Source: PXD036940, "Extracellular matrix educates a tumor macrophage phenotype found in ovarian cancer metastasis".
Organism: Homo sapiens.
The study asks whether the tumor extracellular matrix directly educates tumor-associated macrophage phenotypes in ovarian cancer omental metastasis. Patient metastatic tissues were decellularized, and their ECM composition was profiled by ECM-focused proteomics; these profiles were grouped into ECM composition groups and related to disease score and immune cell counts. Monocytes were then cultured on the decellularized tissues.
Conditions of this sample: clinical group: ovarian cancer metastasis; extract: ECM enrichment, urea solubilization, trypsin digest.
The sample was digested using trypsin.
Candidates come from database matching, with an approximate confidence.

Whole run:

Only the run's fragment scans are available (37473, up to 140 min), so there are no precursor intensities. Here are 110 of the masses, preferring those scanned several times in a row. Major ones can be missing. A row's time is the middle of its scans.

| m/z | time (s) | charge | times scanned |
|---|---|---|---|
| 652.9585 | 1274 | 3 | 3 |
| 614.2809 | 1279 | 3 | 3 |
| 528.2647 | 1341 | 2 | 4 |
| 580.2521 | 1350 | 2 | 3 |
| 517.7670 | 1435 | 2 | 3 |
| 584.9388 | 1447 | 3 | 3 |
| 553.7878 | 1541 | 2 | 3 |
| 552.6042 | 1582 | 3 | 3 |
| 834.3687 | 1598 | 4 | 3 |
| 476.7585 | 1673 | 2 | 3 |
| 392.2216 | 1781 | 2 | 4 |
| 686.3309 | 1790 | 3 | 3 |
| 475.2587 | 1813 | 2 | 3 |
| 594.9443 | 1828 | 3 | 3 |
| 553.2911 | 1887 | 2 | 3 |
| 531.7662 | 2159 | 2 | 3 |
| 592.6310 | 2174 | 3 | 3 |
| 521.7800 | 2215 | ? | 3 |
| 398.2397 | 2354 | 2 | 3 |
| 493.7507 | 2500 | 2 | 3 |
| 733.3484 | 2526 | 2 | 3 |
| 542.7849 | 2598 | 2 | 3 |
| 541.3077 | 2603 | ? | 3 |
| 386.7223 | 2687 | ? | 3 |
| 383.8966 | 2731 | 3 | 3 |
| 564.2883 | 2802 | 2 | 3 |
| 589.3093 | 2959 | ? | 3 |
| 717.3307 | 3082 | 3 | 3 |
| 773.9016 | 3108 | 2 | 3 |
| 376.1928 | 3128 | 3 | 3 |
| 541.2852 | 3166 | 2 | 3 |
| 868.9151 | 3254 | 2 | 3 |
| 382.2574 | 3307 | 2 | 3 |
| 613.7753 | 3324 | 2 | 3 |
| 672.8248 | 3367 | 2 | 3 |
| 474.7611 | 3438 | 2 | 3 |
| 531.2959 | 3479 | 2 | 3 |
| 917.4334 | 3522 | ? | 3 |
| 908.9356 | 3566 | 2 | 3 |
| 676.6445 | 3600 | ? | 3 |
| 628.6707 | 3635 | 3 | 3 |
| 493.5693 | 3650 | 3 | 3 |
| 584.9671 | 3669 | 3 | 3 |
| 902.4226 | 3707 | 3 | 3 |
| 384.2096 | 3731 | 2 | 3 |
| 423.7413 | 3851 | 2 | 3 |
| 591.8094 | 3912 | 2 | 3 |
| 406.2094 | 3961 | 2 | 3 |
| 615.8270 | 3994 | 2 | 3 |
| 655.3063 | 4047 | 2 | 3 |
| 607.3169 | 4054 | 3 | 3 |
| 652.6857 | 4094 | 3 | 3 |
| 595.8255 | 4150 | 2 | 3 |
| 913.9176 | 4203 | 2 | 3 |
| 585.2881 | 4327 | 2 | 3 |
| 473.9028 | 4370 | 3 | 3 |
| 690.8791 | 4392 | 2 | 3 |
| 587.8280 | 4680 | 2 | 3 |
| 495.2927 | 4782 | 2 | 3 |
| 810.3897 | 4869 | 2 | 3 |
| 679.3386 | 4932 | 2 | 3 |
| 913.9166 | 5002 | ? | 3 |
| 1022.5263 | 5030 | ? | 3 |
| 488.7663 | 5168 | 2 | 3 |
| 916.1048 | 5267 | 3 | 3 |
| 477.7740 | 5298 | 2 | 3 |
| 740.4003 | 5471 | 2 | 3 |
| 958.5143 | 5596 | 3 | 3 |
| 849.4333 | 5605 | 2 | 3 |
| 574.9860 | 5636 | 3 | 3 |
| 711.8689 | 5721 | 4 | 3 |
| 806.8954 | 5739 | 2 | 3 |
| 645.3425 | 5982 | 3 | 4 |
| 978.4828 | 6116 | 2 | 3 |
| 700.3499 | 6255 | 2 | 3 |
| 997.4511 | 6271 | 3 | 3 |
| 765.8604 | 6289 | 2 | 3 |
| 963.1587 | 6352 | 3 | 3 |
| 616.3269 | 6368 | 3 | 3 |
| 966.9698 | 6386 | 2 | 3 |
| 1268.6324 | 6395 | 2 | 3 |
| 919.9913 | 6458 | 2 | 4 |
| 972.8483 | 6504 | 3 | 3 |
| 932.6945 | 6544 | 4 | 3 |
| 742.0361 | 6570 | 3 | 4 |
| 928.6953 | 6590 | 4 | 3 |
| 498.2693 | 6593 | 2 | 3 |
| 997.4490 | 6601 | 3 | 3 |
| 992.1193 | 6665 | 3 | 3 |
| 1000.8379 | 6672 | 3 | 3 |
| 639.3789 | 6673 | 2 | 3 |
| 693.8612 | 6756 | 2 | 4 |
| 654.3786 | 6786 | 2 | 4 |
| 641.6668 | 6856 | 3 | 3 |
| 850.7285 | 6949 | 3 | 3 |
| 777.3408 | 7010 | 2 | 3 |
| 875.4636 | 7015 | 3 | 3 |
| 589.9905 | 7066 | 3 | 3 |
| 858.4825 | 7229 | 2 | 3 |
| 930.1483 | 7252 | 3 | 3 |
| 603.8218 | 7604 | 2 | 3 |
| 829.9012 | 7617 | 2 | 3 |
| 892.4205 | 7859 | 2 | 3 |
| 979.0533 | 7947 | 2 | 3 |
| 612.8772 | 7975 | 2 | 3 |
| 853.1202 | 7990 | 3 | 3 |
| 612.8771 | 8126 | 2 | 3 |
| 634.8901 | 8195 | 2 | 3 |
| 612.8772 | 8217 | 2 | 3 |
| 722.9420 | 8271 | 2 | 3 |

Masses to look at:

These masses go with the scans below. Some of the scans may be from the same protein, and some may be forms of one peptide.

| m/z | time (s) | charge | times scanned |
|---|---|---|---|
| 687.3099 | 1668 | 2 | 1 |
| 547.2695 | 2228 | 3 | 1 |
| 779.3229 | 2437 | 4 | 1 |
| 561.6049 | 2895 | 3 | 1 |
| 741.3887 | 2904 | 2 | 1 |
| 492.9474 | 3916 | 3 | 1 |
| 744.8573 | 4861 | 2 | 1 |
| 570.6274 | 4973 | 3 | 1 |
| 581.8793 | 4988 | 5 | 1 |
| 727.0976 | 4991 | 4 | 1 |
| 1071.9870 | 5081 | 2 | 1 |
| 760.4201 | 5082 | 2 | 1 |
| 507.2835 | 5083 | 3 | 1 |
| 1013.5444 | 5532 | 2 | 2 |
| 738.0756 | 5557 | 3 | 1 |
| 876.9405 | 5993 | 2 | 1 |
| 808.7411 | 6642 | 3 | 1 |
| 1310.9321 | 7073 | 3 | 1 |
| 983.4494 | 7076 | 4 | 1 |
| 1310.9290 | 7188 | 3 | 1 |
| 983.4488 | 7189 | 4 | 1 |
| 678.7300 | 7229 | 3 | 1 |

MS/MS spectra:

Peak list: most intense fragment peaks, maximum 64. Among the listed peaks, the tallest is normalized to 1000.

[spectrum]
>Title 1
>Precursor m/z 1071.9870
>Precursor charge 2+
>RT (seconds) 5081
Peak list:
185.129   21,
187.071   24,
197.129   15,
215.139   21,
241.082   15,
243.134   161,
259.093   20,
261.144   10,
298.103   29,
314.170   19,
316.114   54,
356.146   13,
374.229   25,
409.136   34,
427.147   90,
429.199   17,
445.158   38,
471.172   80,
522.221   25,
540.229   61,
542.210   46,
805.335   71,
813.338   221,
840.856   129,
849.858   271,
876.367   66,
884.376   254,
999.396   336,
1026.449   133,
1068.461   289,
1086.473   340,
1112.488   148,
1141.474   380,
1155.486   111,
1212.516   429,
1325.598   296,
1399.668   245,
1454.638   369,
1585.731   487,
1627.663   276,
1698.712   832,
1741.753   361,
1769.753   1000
Best hit: EGEELGEGERPEEDAAALEL [99%]
Source protein: Caveolae-associated protein 1 (CAVIN1, Q6NZI2)
Marked peaks:
185.129,int AL
187.071,b(2)
241.082,int EE-H2O
243.134,y(2)-H2O
259.093,int EE
261.144,y(2)
298.103,b(3)-H2O
314.170,int ALE
316.114,b(3)
356.146,int PEE
374.229,y(3)
427.147,b(4)-H2O
429.199,int GEEL
445.158,b(4)
471.172,int PEED
540.229,b(5)-H2O
542.210,int PEEDA
805.335,b(15)-H2O^2+
840.856,b(16)-H2O^2+
849.858,b(16)^2+
876.367,b(17)-H2O^2+
1068.461,b(10)-H2O
1086.473,b(10)
1399.668,y(13)
1585.731,y(15)
1627.663,b(15)
1698.712,b(16)
1741.753,a(17)
1769.753,b(17)

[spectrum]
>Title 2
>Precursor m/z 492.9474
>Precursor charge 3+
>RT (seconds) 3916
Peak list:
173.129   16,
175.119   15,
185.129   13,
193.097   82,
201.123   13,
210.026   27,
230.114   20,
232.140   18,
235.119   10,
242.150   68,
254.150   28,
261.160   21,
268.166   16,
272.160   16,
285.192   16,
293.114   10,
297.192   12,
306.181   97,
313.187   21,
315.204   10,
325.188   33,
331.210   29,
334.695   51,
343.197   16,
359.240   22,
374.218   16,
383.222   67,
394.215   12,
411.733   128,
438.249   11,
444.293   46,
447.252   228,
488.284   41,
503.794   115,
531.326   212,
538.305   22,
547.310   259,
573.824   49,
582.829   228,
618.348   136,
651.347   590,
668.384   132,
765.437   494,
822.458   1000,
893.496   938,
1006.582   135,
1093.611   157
Best hit: AGLAASLAGPHSIVGR [99%]
Source protein: Extracellular superoxide dismutase [Cu-Zn] (SOD3, P08294)
Marked peaks:
173.129,int SL-CO
175.119,y(1)
185.129,int LA
201.123,int SL
230.114,int AAS
232.140,y(2)
235.119,int PH
242.150,b(3)
254.150,int ASL-H2O
272.160,int ASL
285.192,a(4)
313.187,b(4)
331.210,y(3)
334.695,y(6)^2+
343.197,int LAAS
374.218,y(7)-H2O^2+
383.222,y(7)^2+
411.733,y(8)^2+
438.249,y(9)-H2O^2+
444.293,y(4)
447.252,y(9)^2+
503.794,y(10)^2+
531.326,y(5)
538.305,y(11)-H2O^2+
547.310,y(11)^2+
582.829,y(12)^2+
618.348,y(13)^2+
668.384,y(6)
765.437,y(7)
822.458,y(8)
893.496,y(9)
1006.582,y(10)
1093.611,y(11)

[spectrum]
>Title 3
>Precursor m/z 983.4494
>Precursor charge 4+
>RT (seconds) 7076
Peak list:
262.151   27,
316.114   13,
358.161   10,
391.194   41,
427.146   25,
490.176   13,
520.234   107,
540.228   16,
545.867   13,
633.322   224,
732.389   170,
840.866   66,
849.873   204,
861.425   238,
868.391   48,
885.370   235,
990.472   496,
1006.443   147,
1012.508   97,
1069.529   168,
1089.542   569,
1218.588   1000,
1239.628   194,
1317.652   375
Best hit: EGEELGEGERPEEDAAALELSSDEAVEVEEVIEESR [90%]
Source protein: Caveolae-associated protein 1 (CAVIN1, Q6NZI2)
Marked peaks:
262.151,y(2)
316.114,b(3)
358.161,int EVE
391.194,y(3)
427.146,b(4)-H2O
520.234,y(4)
540.228,b(5)-H2O
633.322,y(5)
732.389,y(6)
861.425,y(7)
885.370,b(17)^2+
990.472,y(8)
1006.443,b(19)^2+
1089.542,y(9)
1218.588,y(10)
1317.652,y(11)

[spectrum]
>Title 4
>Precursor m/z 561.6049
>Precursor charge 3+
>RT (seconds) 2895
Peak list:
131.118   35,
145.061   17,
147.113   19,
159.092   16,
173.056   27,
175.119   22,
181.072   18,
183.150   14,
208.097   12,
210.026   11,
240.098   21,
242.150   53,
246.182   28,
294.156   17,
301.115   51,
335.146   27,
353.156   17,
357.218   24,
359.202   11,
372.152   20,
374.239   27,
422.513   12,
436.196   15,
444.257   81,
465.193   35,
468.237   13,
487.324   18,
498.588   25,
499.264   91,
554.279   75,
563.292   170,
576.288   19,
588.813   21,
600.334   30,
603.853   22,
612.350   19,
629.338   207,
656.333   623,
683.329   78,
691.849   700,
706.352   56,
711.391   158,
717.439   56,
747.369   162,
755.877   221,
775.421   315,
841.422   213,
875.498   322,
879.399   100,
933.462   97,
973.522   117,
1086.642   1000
Best hit: [Carbamyl]-EQAWQRPDGQPATR [90%]
Source protein: Basement membrane-specific heparan sulfate proteoglycan core protein (HSPG2, P98160)
Marked peaks:
145.061,a(1)
159.092,imm. W
173.056,b(1)
175.119,y(1)
301.115,b(2)
372.152,b(3)
444.257,y(4)
499.264,y(9)^2+
563.292,y(10)^2+
629.338,y(6)
656.333,y(11)^2+
691.849,y(12)^2+
747.369,y(13)-NH3^2+
755.877,y(13)^2+
841.422,y(8)

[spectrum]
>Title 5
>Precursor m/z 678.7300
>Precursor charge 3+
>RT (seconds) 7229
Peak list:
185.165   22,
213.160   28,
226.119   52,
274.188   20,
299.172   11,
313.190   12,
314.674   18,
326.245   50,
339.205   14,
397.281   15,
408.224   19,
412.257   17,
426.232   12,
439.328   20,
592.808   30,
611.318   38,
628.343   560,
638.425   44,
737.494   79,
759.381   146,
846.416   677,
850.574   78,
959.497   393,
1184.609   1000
Best hit: VLLLVQALPQISMPQEVR [99%]
Source protein: Basement membrane-specific heparan sulfate proteoglycan core protein (HSPG2, P98160)
Marked peaks:
185.165,a(2)
213.160,b(2)
226.119,int PQ
274.188,y(2)
299.172,int VQA
313.190,int QAL
314.674,y(5)^2+
326.245,b(3)
339.205,int LPQ
412.257,int LVQA
426.232,int PQIS
439.328,b(4)
592.808,y(10)^2+
611.318,y(5)-NH3
628.343,y(5)
737.494,b(7)
759.381,y(6)
846.416,y(7)
850.574,b(8)
959.497,y(8)
1184.609,y(10)

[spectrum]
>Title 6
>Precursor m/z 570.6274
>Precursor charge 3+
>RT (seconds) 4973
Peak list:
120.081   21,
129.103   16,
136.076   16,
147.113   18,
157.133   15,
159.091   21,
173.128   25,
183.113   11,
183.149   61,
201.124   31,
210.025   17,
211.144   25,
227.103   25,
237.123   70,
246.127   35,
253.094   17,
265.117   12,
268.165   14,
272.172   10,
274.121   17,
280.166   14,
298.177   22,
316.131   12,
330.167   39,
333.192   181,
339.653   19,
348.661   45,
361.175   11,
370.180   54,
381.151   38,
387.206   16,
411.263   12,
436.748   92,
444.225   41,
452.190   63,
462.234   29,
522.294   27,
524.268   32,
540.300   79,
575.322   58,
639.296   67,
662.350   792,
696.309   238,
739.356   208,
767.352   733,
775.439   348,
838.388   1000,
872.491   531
Best hit: C[Carbamidomethyl]LIHDGAAPISLEWK [99%]
Source protein: Basement membrane-specific heparan sulfate proteoglycan core protein (HSPG2, P98160)
Marked peaks:
129.103,y(1)-H2O
147.113,y(1)
159.091,imm. W
173.128,int IS-CO
183.113,int IS-H2O
183.149,int PI-CO
201.124,int IS
211.144,int PI
246.127,a(2)
253.094,int HD
274.121,b(2)
280.166,int PIS-H2O
298.177,int PIS
316.131,int EW
330.167,int SLE
333.192,y(2)
339.653,b(6)-H2O^2+
348.661,b(6)^2+
381.151,int HDGA
387.206,b(3)
411.263,int PISL
436.748,y(7)^2+
444.225,y(3)-H2O
462.234,y(3)
524.268,b(4)
540.300,int PISLE
575.322,y(4)
639.296,b(5)
662.350,y(5)
696.309,b(6)
739.356,a(7)
767.352,b(7)
775.439,y(6)
838.388,b(8)
872.491,y(7)

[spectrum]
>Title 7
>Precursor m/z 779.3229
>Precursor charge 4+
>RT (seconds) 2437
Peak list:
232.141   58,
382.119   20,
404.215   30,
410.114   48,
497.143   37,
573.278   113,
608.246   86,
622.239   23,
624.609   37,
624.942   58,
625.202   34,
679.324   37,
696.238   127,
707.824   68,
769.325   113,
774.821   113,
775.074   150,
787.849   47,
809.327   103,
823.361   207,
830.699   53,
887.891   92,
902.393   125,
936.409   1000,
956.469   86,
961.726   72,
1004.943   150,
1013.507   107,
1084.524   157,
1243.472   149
Best hit: C[Pyro-carbamidomethyl]EHSQALHC[Carbamidomethyl]HPEAC[Carbamidomethyl]GPDATC[Carbamidomethyl]VNRPDGR [70%]
Source protein: Basement membrane-specific heparan sulfate proteoglycan core protein (HSPG2, P98160), if the peptide is right
Marked peaks:
232.141,y(2)
382.119,a(3)
410.114,b(3)
497.143,b(4)
573.278,y(10)^2+
622.239,b(10)^2+
624.609,y(17)^3+
624.942,y(17)^3+ isotope
625.202,b(5)
679.324,y(12)^2+
696.238,b(6)
707.824,y(13)^2+
769.325,y(20)^3+
774.821,p-H2O^4+
775.074,p-NH3^4+
787.849,y(14)^2+
809.327,b(7)
823.361,y(15)^2+
830.699,y(22)^3+
887.891,y(16)^2+
902.393,y(24)^3+
936.409,y(17)^2+
961.726,b(25)^3+
1004.943,y(18)^2+
1243.472,b(10)

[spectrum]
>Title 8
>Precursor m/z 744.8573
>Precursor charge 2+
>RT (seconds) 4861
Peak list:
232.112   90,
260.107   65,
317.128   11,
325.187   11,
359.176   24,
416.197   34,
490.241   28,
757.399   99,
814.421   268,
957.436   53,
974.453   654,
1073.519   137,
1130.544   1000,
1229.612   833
Best hit: C[Carbamidomethyl]VVGVC[Carbamidomethyl]GPGLWER [99%]
Source protein: Extracellular superoxide dismutase [Cu-Zn] (SOD3, P08294)
Marked peaks:
232.112,a(2)
260.107,b(2)
317.128,int GVC[Carbamidomethyl]
325.187,int GPGL
359.176,b(3)
416.197,b(4)
490.241,y(3)
757.399,y(6)
814.421,y(7)
974.453,y(8)
1073.519,y(9)
1130.544,y(10)
1229.612,y(11)

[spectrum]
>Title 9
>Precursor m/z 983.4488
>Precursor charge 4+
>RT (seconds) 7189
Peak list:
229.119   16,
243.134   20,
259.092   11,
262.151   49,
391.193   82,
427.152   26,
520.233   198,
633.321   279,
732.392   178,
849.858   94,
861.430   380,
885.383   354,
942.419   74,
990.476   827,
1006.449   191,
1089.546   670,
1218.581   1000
Same precursor as scan 3, but 2 min later. Recurring here: scan 3's y(3), y(4), y(5), y(6), y(7), y(8), y(9) and y(10).
Best hit: EGEELGEGERPEEDAAALELSSDEAVEVEEVIEESR [90%]
Source protein: Caveolae-associated protein 1 (CAVIN1, Q6NZI2)
Marked peaks:
229.119,int VE
243.134,int EL
259.092,int EE
262.151,y(2)
391.193,y(3)
427.152,b(4)-H2O
520.233,y(4)
633.321,y(5)
732.392,y(6)
849.858,b(16)^2+
861.430,y(7)
885.383,b(17)^2+
990.476,y(8)
1006.449,b(19)^2+
1089.546,y(9)
1218.581,y(10)

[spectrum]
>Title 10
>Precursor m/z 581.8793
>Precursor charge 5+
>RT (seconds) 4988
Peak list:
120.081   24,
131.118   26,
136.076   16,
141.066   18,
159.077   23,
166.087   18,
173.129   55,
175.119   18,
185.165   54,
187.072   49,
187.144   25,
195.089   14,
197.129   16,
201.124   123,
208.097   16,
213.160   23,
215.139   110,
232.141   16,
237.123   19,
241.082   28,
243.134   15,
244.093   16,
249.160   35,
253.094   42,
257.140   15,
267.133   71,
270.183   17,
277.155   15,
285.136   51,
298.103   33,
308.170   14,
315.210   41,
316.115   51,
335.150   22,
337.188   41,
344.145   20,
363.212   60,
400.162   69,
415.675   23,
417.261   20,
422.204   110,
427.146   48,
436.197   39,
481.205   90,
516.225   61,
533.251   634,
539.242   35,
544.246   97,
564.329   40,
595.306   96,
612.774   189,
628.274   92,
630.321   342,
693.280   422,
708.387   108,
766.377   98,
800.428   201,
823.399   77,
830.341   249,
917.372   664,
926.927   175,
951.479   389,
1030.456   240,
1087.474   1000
Best hit: IQGEEIVFHDLN[Deamidated]LTAHGISHC[Carbamidomethyl]PTC[Carbamidomethyl]R [80%]; alternatively IQ[Deamidated]GEEIVFHDLNLTAHGISHC[Carbamidomethyl]PTC[Carbamidomethyl]R [5%]
Source protein: Basement membrane-specific heparan sulfate proteoglycan core protein (HSPG2, P98160)
Marked peaks (top candidate):
120.081,imm. F
159.077,int GE-CO
173.129,int IS-CO
175.119,y(1)
185.165,int IV-CO
187.072,int GE
187.144,int LT-CO
195.089,int HG
197.129,int LT-H2O
201.124,int IS
213.160,int IV
215.139,int LT
243.134,int EI
253.094,int HD
257.140,int FH-CO
267.133,y(4)^2+
285.136,int FH
298.103,int GEE-H2O
308.170,int HGI
316.115,int GEE
335.150,y(2)
344.145,int DLN[Deamidated]
400.162,int FHD
415.675,y(6)^2+
436.197,y(3)
481.205,int HDLN[Deamidated]
516.225,y(4)-NH3
533.251,y(4)
539.242,b(5)-H2O
544.246,y(9)^2+
612.774,y(10)^2+
693.280,y(5)
830.341,y(6)
917.372,y(7)
926.927,y(16)^2+
1030.456,y(8)
1087.474,y(9)

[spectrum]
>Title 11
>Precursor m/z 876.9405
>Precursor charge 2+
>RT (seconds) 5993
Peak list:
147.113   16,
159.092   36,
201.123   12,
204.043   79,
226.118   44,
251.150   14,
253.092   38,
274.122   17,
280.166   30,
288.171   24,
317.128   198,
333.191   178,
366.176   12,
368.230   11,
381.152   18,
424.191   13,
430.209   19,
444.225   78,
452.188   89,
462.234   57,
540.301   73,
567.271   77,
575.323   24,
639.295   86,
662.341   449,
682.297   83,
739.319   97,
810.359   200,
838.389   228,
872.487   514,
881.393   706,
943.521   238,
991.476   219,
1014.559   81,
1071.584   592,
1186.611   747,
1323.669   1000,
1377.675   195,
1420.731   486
Relative to scan 6, this peptide measures about 43.01 Da heavier. Recurring here: scan 6's y(1), y(2), y(3), y(4) and y(7). Moved by the same mass: scan 6's b(2) to 317.128, b(3) to 430.209, b(4) to 567.271, b(5) to 682.297, b(6) to 739.319.
Best hit: [Carbamyl]-C[Carbamidomethyl]LIHDGAAPISLEWK [90%]
Source protein: Basement membrane-specific heparan sulfate proteoglycan core protein (HSPG2, P98160)
Marked peaks:
147.113,y(1)
159.092,imm. W
201.123,int IS
204.043,b(1)
251.150,int IH
253.092,int HD
317.128,b(2)
333.191,y(2)
366.176,int IHD
381.152,int HDGA
430.209,b(3)
444.225,y(3)-H2O
462.234,y(3)
540.301,int PISLE
567.271,b(4)
575.323,y(4)
682.297,b(5)
739.319,b(6)
810.359,b(7)
872.487,y(7)
881.393,b(8)
943.521,y(8)
1014.559,y(9)
1071.584,y(10)
1186.611,y(11)
1323.669,y(12)

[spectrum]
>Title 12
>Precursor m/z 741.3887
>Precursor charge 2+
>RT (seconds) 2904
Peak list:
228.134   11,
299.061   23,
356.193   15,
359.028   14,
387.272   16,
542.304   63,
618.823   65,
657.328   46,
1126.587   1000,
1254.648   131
Best hit: QVQPSATLDAAQPR [90%]
Source protein: Extracellular superoxide dismutase [Cu-Zn] (SOD3, P08294)
Marked peaks:
228.134,b(2)
356.193,b(3)
542.304,y(5)
618.823,y(12)-H2O^2+
657.328,y(6)
1126.587,y(11)
1254.648,y(12)

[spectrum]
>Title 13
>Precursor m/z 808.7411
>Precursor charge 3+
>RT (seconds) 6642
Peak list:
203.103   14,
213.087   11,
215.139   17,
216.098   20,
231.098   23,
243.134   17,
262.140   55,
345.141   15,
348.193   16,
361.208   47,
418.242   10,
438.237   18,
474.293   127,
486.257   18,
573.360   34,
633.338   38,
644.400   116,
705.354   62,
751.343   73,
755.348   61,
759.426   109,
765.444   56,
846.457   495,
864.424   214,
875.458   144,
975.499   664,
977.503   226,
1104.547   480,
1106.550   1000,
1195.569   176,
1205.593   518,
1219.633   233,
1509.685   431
Best hit: GSSPDVHALLEITEESDAVLVDK [99%]
Source protein: Caveolae-associated protein 1 (CAVIN1, Q6NZI2)
Marked peaks:
203.103,int TE-CO
213.087,int PD
215.139,int IT
231.098,int TE
243.134,int LE
262.140,y(2)
361.208,y(3)
474.293,y(4)
573.360,y(5)
633.338,int PDVHAL
644.400,y(6)
751.343,b(8)
759.426,y(7)
846.457,y(8)
864.424,b(9)
975.499,y(9)
977.503,b(10)
1104.547,y(10)
1106.550,b(11)
1205.593,y(11)
1219.633,b(12)
Another precursor seems to contribute: NTEISFILGQEFDEVTADDRK (3+), giving b(2) 216.098, b(3) 345.141, y(3) 418.242, y(6) 705.354, y(13) 1509.685

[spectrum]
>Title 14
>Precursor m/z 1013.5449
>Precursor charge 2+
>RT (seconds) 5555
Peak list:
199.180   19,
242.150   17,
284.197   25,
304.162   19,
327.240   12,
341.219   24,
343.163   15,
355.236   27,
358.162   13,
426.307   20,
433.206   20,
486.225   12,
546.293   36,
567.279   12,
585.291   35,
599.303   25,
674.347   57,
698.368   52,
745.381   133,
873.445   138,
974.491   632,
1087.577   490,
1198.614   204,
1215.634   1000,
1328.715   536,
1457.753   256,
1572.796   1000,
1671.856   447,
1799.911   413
Best hit: IIGAVDQ[Deamidated]IQLTQAQLEER [99%]
Source protein: Caveolae-associated protein 1 (CAVIN1, Q6NZI2)
Marked peaks:
199.180,a(2)
242.150,int IQ
284.197,b(3)
304.162,y(2)
327.240,a(4)
341.219,int IGAV
343.163,int GAVD
355.236,b(4)
358.162,int DQ[Deamidated]I
433.206,y(3)
546.293,y(4)
674.347,y(5)
698.368,b(7)
745.381,y(6)
873.445,y(7)
974.491,y(8)
1087.577,y(9)
1198.614,y(10)-NH3
1215.634,y(10)
1328.715,y(11)
1457.753,y(12)
1572.796,y(13)
1671.856,y(14)
1799.911,y(16)

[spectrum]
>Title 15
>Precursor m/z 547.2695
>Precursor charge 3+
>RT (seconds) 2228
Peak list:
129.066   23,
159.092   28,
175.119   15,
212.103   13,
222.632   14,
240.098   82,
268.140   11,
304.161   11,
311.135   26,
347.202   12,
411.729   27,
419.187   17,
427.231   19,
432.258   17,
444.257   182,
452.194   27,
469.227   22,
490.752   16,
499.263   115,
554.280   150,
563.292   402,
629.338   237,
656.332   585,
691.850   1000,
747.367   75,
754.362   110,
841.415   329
Relative to scan 4, this peptide measures about 43.01 Da lighter. Shared peaks include scan 4's y(1), y(4), y(6), y(8), y(9)^2+, y(10)^2+, y(11)^2+ and y(12)^2+.
Best hit: EQAWQRPDGQPATR [99%]
Source protein: Basement membrane-specific heparan sulfate proteoglycan core protein (HSPG2, P98160)
Marked peaks:
159.092,imm. W
175.119,y(1)
222.632,y(4)^2+
240.098,b(2)-H2O
311.135,b(3)-H2O
347.202,y(3)
427.231,y(4)-NH3
444.257,y(4)
490.752,y(9)-NH3^2+
499.263,y(9)^2+
563.292,y(10)^2+
629.338,y(6)
656.332,y(11)^2+
691.850,y(12)^2+
747.367,y(13)-NH3^2+
841.415,y(8)

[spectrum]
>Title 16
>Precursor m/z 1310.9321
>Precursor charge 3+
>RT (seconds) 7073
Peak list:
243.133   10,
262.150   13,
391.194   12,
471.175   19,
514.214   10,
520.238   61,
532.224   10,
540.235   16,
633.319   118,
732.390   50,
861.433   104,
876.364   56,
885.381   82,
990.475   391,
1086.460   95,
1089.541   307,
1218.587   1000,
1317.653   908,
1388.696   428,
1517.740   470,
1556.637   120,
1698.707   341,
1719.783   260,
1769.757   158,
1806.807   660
Same neutral mass as scan 3, at another charge and at about the same time. The peaks in common include scan 3's y(4), y(5), y(6), y(7), y(8), y(9), y(10) and y(11).
Best hit: EGEELGEGERPEEDAAALELSSDEAVEVEEVIEESR [99%]
Source protein: Caveolae-associated protein 1 (CAVIN1, Q6NZI2)
Marked peaks:
243.133,int EL
262.150,y(2)
391.194,y(3)
471.175,int PEED
520.238,y(4)
540.235,b(5)-H2O
633.319,y(5)
732.390,y(6)
861.433,y(7)
876.364,b(17)-H2O^2+
885.381,b(17)^2+
990.475,y(8)
1086.460,b(10)
1089.541,y(9)
1218.587,y(10)
1317.653,y(11)
1388.696,y(12)
1517.740,y(13)
1556.637,b(14)
1698.707,b(16)
1719.783,y(15)
1769.757,b(17)
1806.807,y(16)

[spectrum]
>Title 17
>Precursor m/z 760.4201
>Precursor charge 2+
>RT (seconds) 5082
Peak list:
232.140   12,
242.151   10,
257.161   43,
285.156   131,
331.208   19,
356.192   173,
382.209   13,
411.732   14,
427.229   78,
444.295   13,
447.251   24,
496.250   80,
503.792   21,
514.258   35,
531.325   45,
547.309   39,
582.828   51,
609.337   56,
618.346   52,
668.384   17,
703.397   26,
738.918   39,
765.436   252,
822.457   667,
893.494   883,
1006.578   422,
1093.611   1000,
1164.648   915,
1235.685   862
Compared with scan 2, this peptide measures about 43.01 Da heavier. Shared peaks include scan 2's y(9), y(9)^2+, y(10), y(10)^2+, y(11), y(11)^2+, y(12)^2+ and y(13)^2+. Shifted by that mass: that scan's b(3) to 285.156, b(4) to 356.192.
Best hit: [Carbamyl]-AGLAASLAGPHSIVGR [90%]
Source protein: Extracellular superoxide dismutase [Cu-Zn] (SOD3, P08294)
Marked peaks:
232.140,y(2)
242.151,int GLA
257.161,a(3)
285.156,b(3)
331.208,y(3)
356.192,b(4)
411.732,y(8)^2+
427.229,b(5)
444.295,y(4)
447.251,y(9)^2+
496.250,b(6)-H2O
503.792,y(10)^2+
514.258,b(6)
531.325,y(5)
547.309,y(11)^2+
582.828,y(12)^2+
609.337,b(7)-H2O
618.346,y(13)^2+
668.384,y(6)
703.397,y(15)^2+
765.436,y(7)
822.457,y(8)
893.494,y(9)
1006.578,y(10)
1093.611,y(11)
1164.648,y(12)
1235.685,y(13)

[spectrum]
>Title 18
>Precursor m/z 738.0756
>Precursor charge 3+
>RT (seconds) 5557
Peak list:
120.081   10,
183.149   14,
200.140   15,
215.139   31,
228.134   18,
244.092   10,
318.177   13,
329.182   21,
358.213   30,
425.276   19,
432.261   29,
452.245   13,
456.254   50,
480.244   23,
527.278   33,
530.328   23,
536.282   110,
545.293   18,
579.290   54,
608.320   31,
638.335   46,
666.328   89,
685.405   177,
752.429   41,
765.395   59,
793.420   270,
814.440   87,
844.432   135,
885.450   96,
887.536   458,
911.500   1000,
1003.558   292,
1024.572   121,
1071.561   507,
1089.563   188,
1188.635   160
Best hit: NLSVHGPPTVSVLPEGPVWVK [90%]
Source protein: Basement membrane-specific heparan sulfate proteoglycan core protein (HSPG2, P98160)
Marked peaks:
200.140,a(2)
228.134,b(2)
432.261,y(3)
452.245,b(9)^2+
456.254,y(8)^2+
480.244,int PEGPV
536.282,b(11)-H2O^2+
545.293,b(11)^2+
608.320,b(6)
666.328,int PEGPVW
685.405,y(6)
814.440,y(7)
885.450,b(9)-H2O
911.500,y(8)
1024.572,y(9)
1071.561,b(11)-H2O
1089.563,b(11)
1188.635,b(12)

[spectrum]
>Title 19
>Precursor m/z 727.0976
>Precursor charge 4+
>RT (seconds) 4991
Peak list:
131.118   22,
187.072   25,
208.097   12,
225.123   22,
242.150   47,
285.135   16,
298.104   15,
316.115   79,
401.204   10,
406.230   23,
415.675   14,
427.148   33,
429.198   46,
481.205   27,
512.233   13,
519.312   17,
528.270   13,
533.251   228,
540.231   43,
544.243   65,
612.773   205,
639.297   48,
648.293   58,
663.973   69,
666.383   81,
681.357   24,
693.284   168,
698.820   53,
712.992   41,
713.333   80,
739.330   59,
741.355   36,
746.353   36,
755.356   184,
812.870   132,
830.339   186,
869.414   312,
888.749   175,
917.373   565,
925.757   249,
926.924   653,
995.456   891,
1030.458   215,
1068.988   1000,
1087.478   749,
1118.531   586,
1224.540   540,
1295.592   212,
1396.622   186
Best hit: IQGEEIVFHDLN[Deamidated]LTAHGISHC[Carbamidomethyl]PTC[Carbamidomethyl]R [99%]
Source protein: Basement membrane-specific heparan sulfate proteoglycan core protein (HSPG2, P98160)
Marked peaks:
187.072,int GE
225.123,b(2)-NH3
242.150,b(2)
285.135,int FH
298.104,int GEE-H2O
316.115,int GEE
401.204,int N[Deamidated]LTA
415.675,y(6)^2+
429.198,int GEEI
481.205,int HDLN[Deamidated]
533.251,y(4)
540.231,b(5)-NH3
544.243,y(9)^2+
612.773,y(10)^2+
648.293,y(11)^2+
663.973,y(17)^3+
693.284,y(5)
698.820,y(12)^2+
712.992,y(18)^3+
713.333,y(18)^3+ isotope
746.353,y(13)-H2O^2+
755.356,y(13)^2+
812.870,y(14)^2+
830.339,y(6)
869.414,y(15)^2+
888.749,y(23)^3+
917.373,y(7)
926.924,y(16)^2+
995.456,y(17)^2+
1030.458,y(8)
1068.988,y(18)^2+
1087.478,y(9)
1118.531,y(19)^2+
1224.540,y(10)
1396.622,y(12)

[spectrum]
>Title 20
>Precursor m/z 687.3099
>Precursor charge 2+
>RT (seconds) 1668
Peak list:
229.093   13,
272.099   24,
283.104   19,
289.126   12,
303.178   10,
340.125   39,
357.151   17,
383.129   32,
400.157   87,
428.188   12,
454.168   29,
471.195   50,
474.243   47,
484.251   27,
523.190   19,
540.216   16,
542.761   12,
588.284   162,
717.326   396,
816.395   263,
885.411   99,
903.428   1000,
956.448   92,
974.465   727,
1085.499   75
Best hit: [Carbamyl]-GGNQASVENGNAGR [70%]
Source protein: Extracellular superoxide dismutase [Cu-Zn] (SOD3, P08294), if the peptide is right
Marked peaks:
272.099,b(3)
303.178,y(3)
357.151,int NGNA
383.129,b(4)-NH3
400.157,b(4)
454.168,b(5)-NH3
471.195,b(5)
474.243,y(5)
540.216,b(6)-H2O
542.761,y(11)-H2O^2+
588.284,y(6)
717.326,y(7)
816.395,y(8)
885.411,y(9)-H2O
903.428,y(9)
956.448,y(10)-H2O
974.465,y(10)
1085.499,y(11)-NH3

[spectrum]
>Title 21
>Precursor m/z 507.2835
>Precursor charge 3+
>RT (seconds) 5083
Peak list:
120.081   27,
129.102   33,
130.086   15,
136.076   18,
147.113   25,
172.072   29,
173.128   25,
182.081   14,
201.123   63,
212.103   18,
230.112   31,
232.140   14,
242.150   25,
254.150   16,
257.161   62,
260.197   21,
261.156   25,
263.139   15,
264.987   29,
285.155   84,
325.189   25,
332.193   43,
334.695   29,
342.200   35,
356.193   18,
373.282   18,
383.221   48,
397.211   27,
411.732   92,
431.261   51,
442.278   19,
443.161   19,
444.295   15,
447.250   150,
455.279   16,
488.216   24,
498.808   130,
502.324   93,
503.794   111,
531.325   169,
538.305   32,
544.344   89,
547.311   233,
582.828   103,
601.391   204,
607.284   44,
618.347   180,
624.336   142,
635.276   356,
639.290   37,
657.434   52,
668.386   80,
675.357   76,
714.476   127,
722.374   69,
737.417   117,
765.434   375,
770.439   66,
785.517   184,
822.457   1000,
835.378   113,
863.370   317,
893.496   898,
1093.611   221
Same neutral mass as scan 17, in a different charge state and at about the same time. Shared peaks include that scan's y(8)^2+, y(9), y(9)^2+, y(10)^2+, y(11), y(11)^2+, y(12)^2+ and y(13)^2+.
Best hit: [Carbamyl]-AGLAASLAGPHSIVGR [80%]
Source protein: Extracellular superoxide dismutase [Cu-Zn] (SOD3, P08294), if the peptide is right
Marked peaks:
172.072,b(2)
173.128,int SL-CO
201.123,int SL
212.103,int AAS-H2O
230.112,int AAS
232.140,y(2)
242.150,int GLA
257.161,a(3)
285.155,b(3)
334.695,y(6)^2+
356.193,b(4)
383.221,y(7)^2+
411.732,y(8)^2+
444.295,y(4)
447.250,y(9)^2+
503.794,y(10)^2+
531.325,y(5)
538.305,y(11)-H2O^2+
547.311,y(11)^2+
582.828,y(12)^2+
618.347,y(13)^2+
668.386,y(6)
765.434,y(7)
822.457,y(8)
893.496,y(9)
1093.611,y(11)

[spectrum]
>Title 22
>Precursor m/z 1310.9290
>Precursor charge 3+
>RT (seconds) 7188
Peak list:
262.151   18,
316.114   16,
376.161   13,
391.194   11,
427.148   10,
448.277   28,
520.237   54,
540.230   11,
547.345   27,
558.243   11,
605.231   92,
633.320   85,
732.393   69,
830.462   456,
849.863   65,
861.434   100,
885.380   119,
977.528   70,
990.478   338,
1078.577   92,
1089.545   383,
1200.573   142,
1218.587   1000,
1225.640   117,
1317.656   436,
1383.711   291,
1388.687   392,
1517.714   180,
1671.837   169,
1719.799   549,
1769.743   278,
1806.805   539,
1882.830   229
Same neutral mass as scan 9, at another charge and at about the same time. Recurring here: that scan's y(3), y(4), y(5), y(6), y(7), y(8), y(9) and y(10).
Best hit: EGEELGEGERPEEDAAALELSSDEAVEVEEVIEESR [99%]
Source protein: Caveolae-associated protein 1 (CAVIN1, Q6NZI2)
Marked peaks:
262.151,y(2)
316.114,b(3)
391.194,y(3)
427.148,b(4)-H2O
520.237,y(4)
540.230,b(5)-H2O
558.243,b(5)
633.320,y(5)
732.393,y(6)
849.863,b(16)^2+
861.434,y(7)
885.380,b(17)^2+
990.478,y(8)
1089.545,y(9)
1200.573,y(10)-H2O
1218.587,y(10)
1317.656,y(11)
1388.687,y(12)
1517.714,y(13)
1719.799,y(15)
1769.743,b(17)
1806.805,y(16)
1882.830,b(18)

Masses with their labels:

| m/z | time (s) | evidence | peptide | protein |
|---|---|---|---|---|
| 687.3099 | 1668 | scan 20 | [Carbamyl]-GGNQASVENGNAGR (uncertain) | SOD3, if the peptide is right |
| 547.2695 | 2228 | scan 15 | EQAWQRPDGQPATR | HSPG2 |
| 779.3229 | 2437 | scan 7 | C[Pyro-carbamidomethyl]EHSQALHC[Carbamidomethyl]HPEAC[Carbamidomethyl]GPDATC[Carbamidomethyl]VNRPDGR (uncertain) | HSPG2, if the peptide is right |
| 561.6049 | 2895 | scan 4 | [Carbamyl]-EQAWQRPDGQPATR | HSPG2 |
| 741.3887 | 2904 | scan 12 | QVQPSATLDAAQPR | SOD3 |
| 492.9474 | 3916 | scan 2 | AGLAASLAGPHSIVGR | SOD3 |
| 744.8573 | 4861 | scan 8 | C[Carbamidomethyl]VVGVC[Carbamidomethyl]GPGLWER | SOD3 |
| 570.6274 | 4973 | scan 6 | C[Carbamidomethyl]LIHDGAAPISLEWK | HSPG2 |
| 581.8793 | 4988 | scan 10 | IQGEEIVFHDLN[Deamidated]LTAHGISHC[Carbamidomethyl]PTC[Carbamidomethyl]R (uncertain) | HSPG2 |
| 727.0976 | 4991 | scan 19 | IQGEEIVFHDLN[Deamidated]LTAHGISHC[Carbamidomethyl]PTC[Carbamidomethyl]R | HSPG2 |
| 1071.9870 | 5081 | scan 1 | EGEELGEGERPEEDAAALEL | CAVIN1 |
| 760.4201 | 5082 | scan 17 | [Carbamyl]-AGLAASLAGPHSIVGR | SOD3 |
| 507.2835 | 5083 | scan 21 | [Carbamyl]-AGLAASLAGPHSIVGR (uncertain) | SOD3, if the peptide is right |
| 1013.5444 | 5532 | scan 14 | IIGAVDQ[Deamidated]IQLTQAQLEER | CAVIN1 |
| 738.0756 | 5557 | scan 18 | NLSVHGPPTVSVLPEGPVWVK | HSPG2 |
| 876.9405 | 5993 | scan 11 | [Carbamyl]-C[Carbamidomethyl]LIHDGAAPISLEWK | HSPG2 |
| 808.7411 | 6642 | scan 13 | GSSPDVHALLEITEESDAVLVDK | CAVIN1 |
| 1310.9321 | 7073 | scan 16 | EGEELGEGERPEEDAAALELSSDEAVEVEEVIEESR | CAVIN1 |
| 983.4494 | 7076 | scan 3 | EGEELGEGERPEEDAAALELSSDEAVEVEEVIEESR | CAVIN1 |
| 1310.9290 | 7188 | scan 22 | EGEELGEGERPEEDAAALELSSDEAVEVEEVIEESR | CAVIN1 |
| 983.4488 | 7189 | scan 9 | EGEELGEGERPEEDAAALELSSDEAVEVEEVIEESR | CAVIN1 |
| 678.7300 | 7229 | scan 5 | VLLLVQALPQISMPQEVR | HSPG2 |

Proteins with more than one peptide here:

- Scans 1, 3, 9, 13, 14, 16 and 22: 4 peptides of Caveolae-associated protein 1 (CAVIN1, Q6NZI2). These scans cover residues 61-78, 182-217 and 364-386 of its 390 residues.
- Scans 2, 8, 12 and 17: 3 peptides of Extracellular superoxide dismutase [Cu-Zn] (SOD3, P08294). These scans cover residues 64-77, 161-176 and 208-220 of its 240 residues. Scans 20 and 21 may belong here too.
- Scans 4, 5, 6, 10, 11, 15, 18 and 19: 5 peptides of Basement membrane-specific heparan sulfate proteoglycan core protein (HSPG2, P98160). These scans cover residues 1061-1074, 3043-3057, 3105-3125, 3568-3585 and 3825-3849 of its 4391 residues. Scan 7 may belong here too.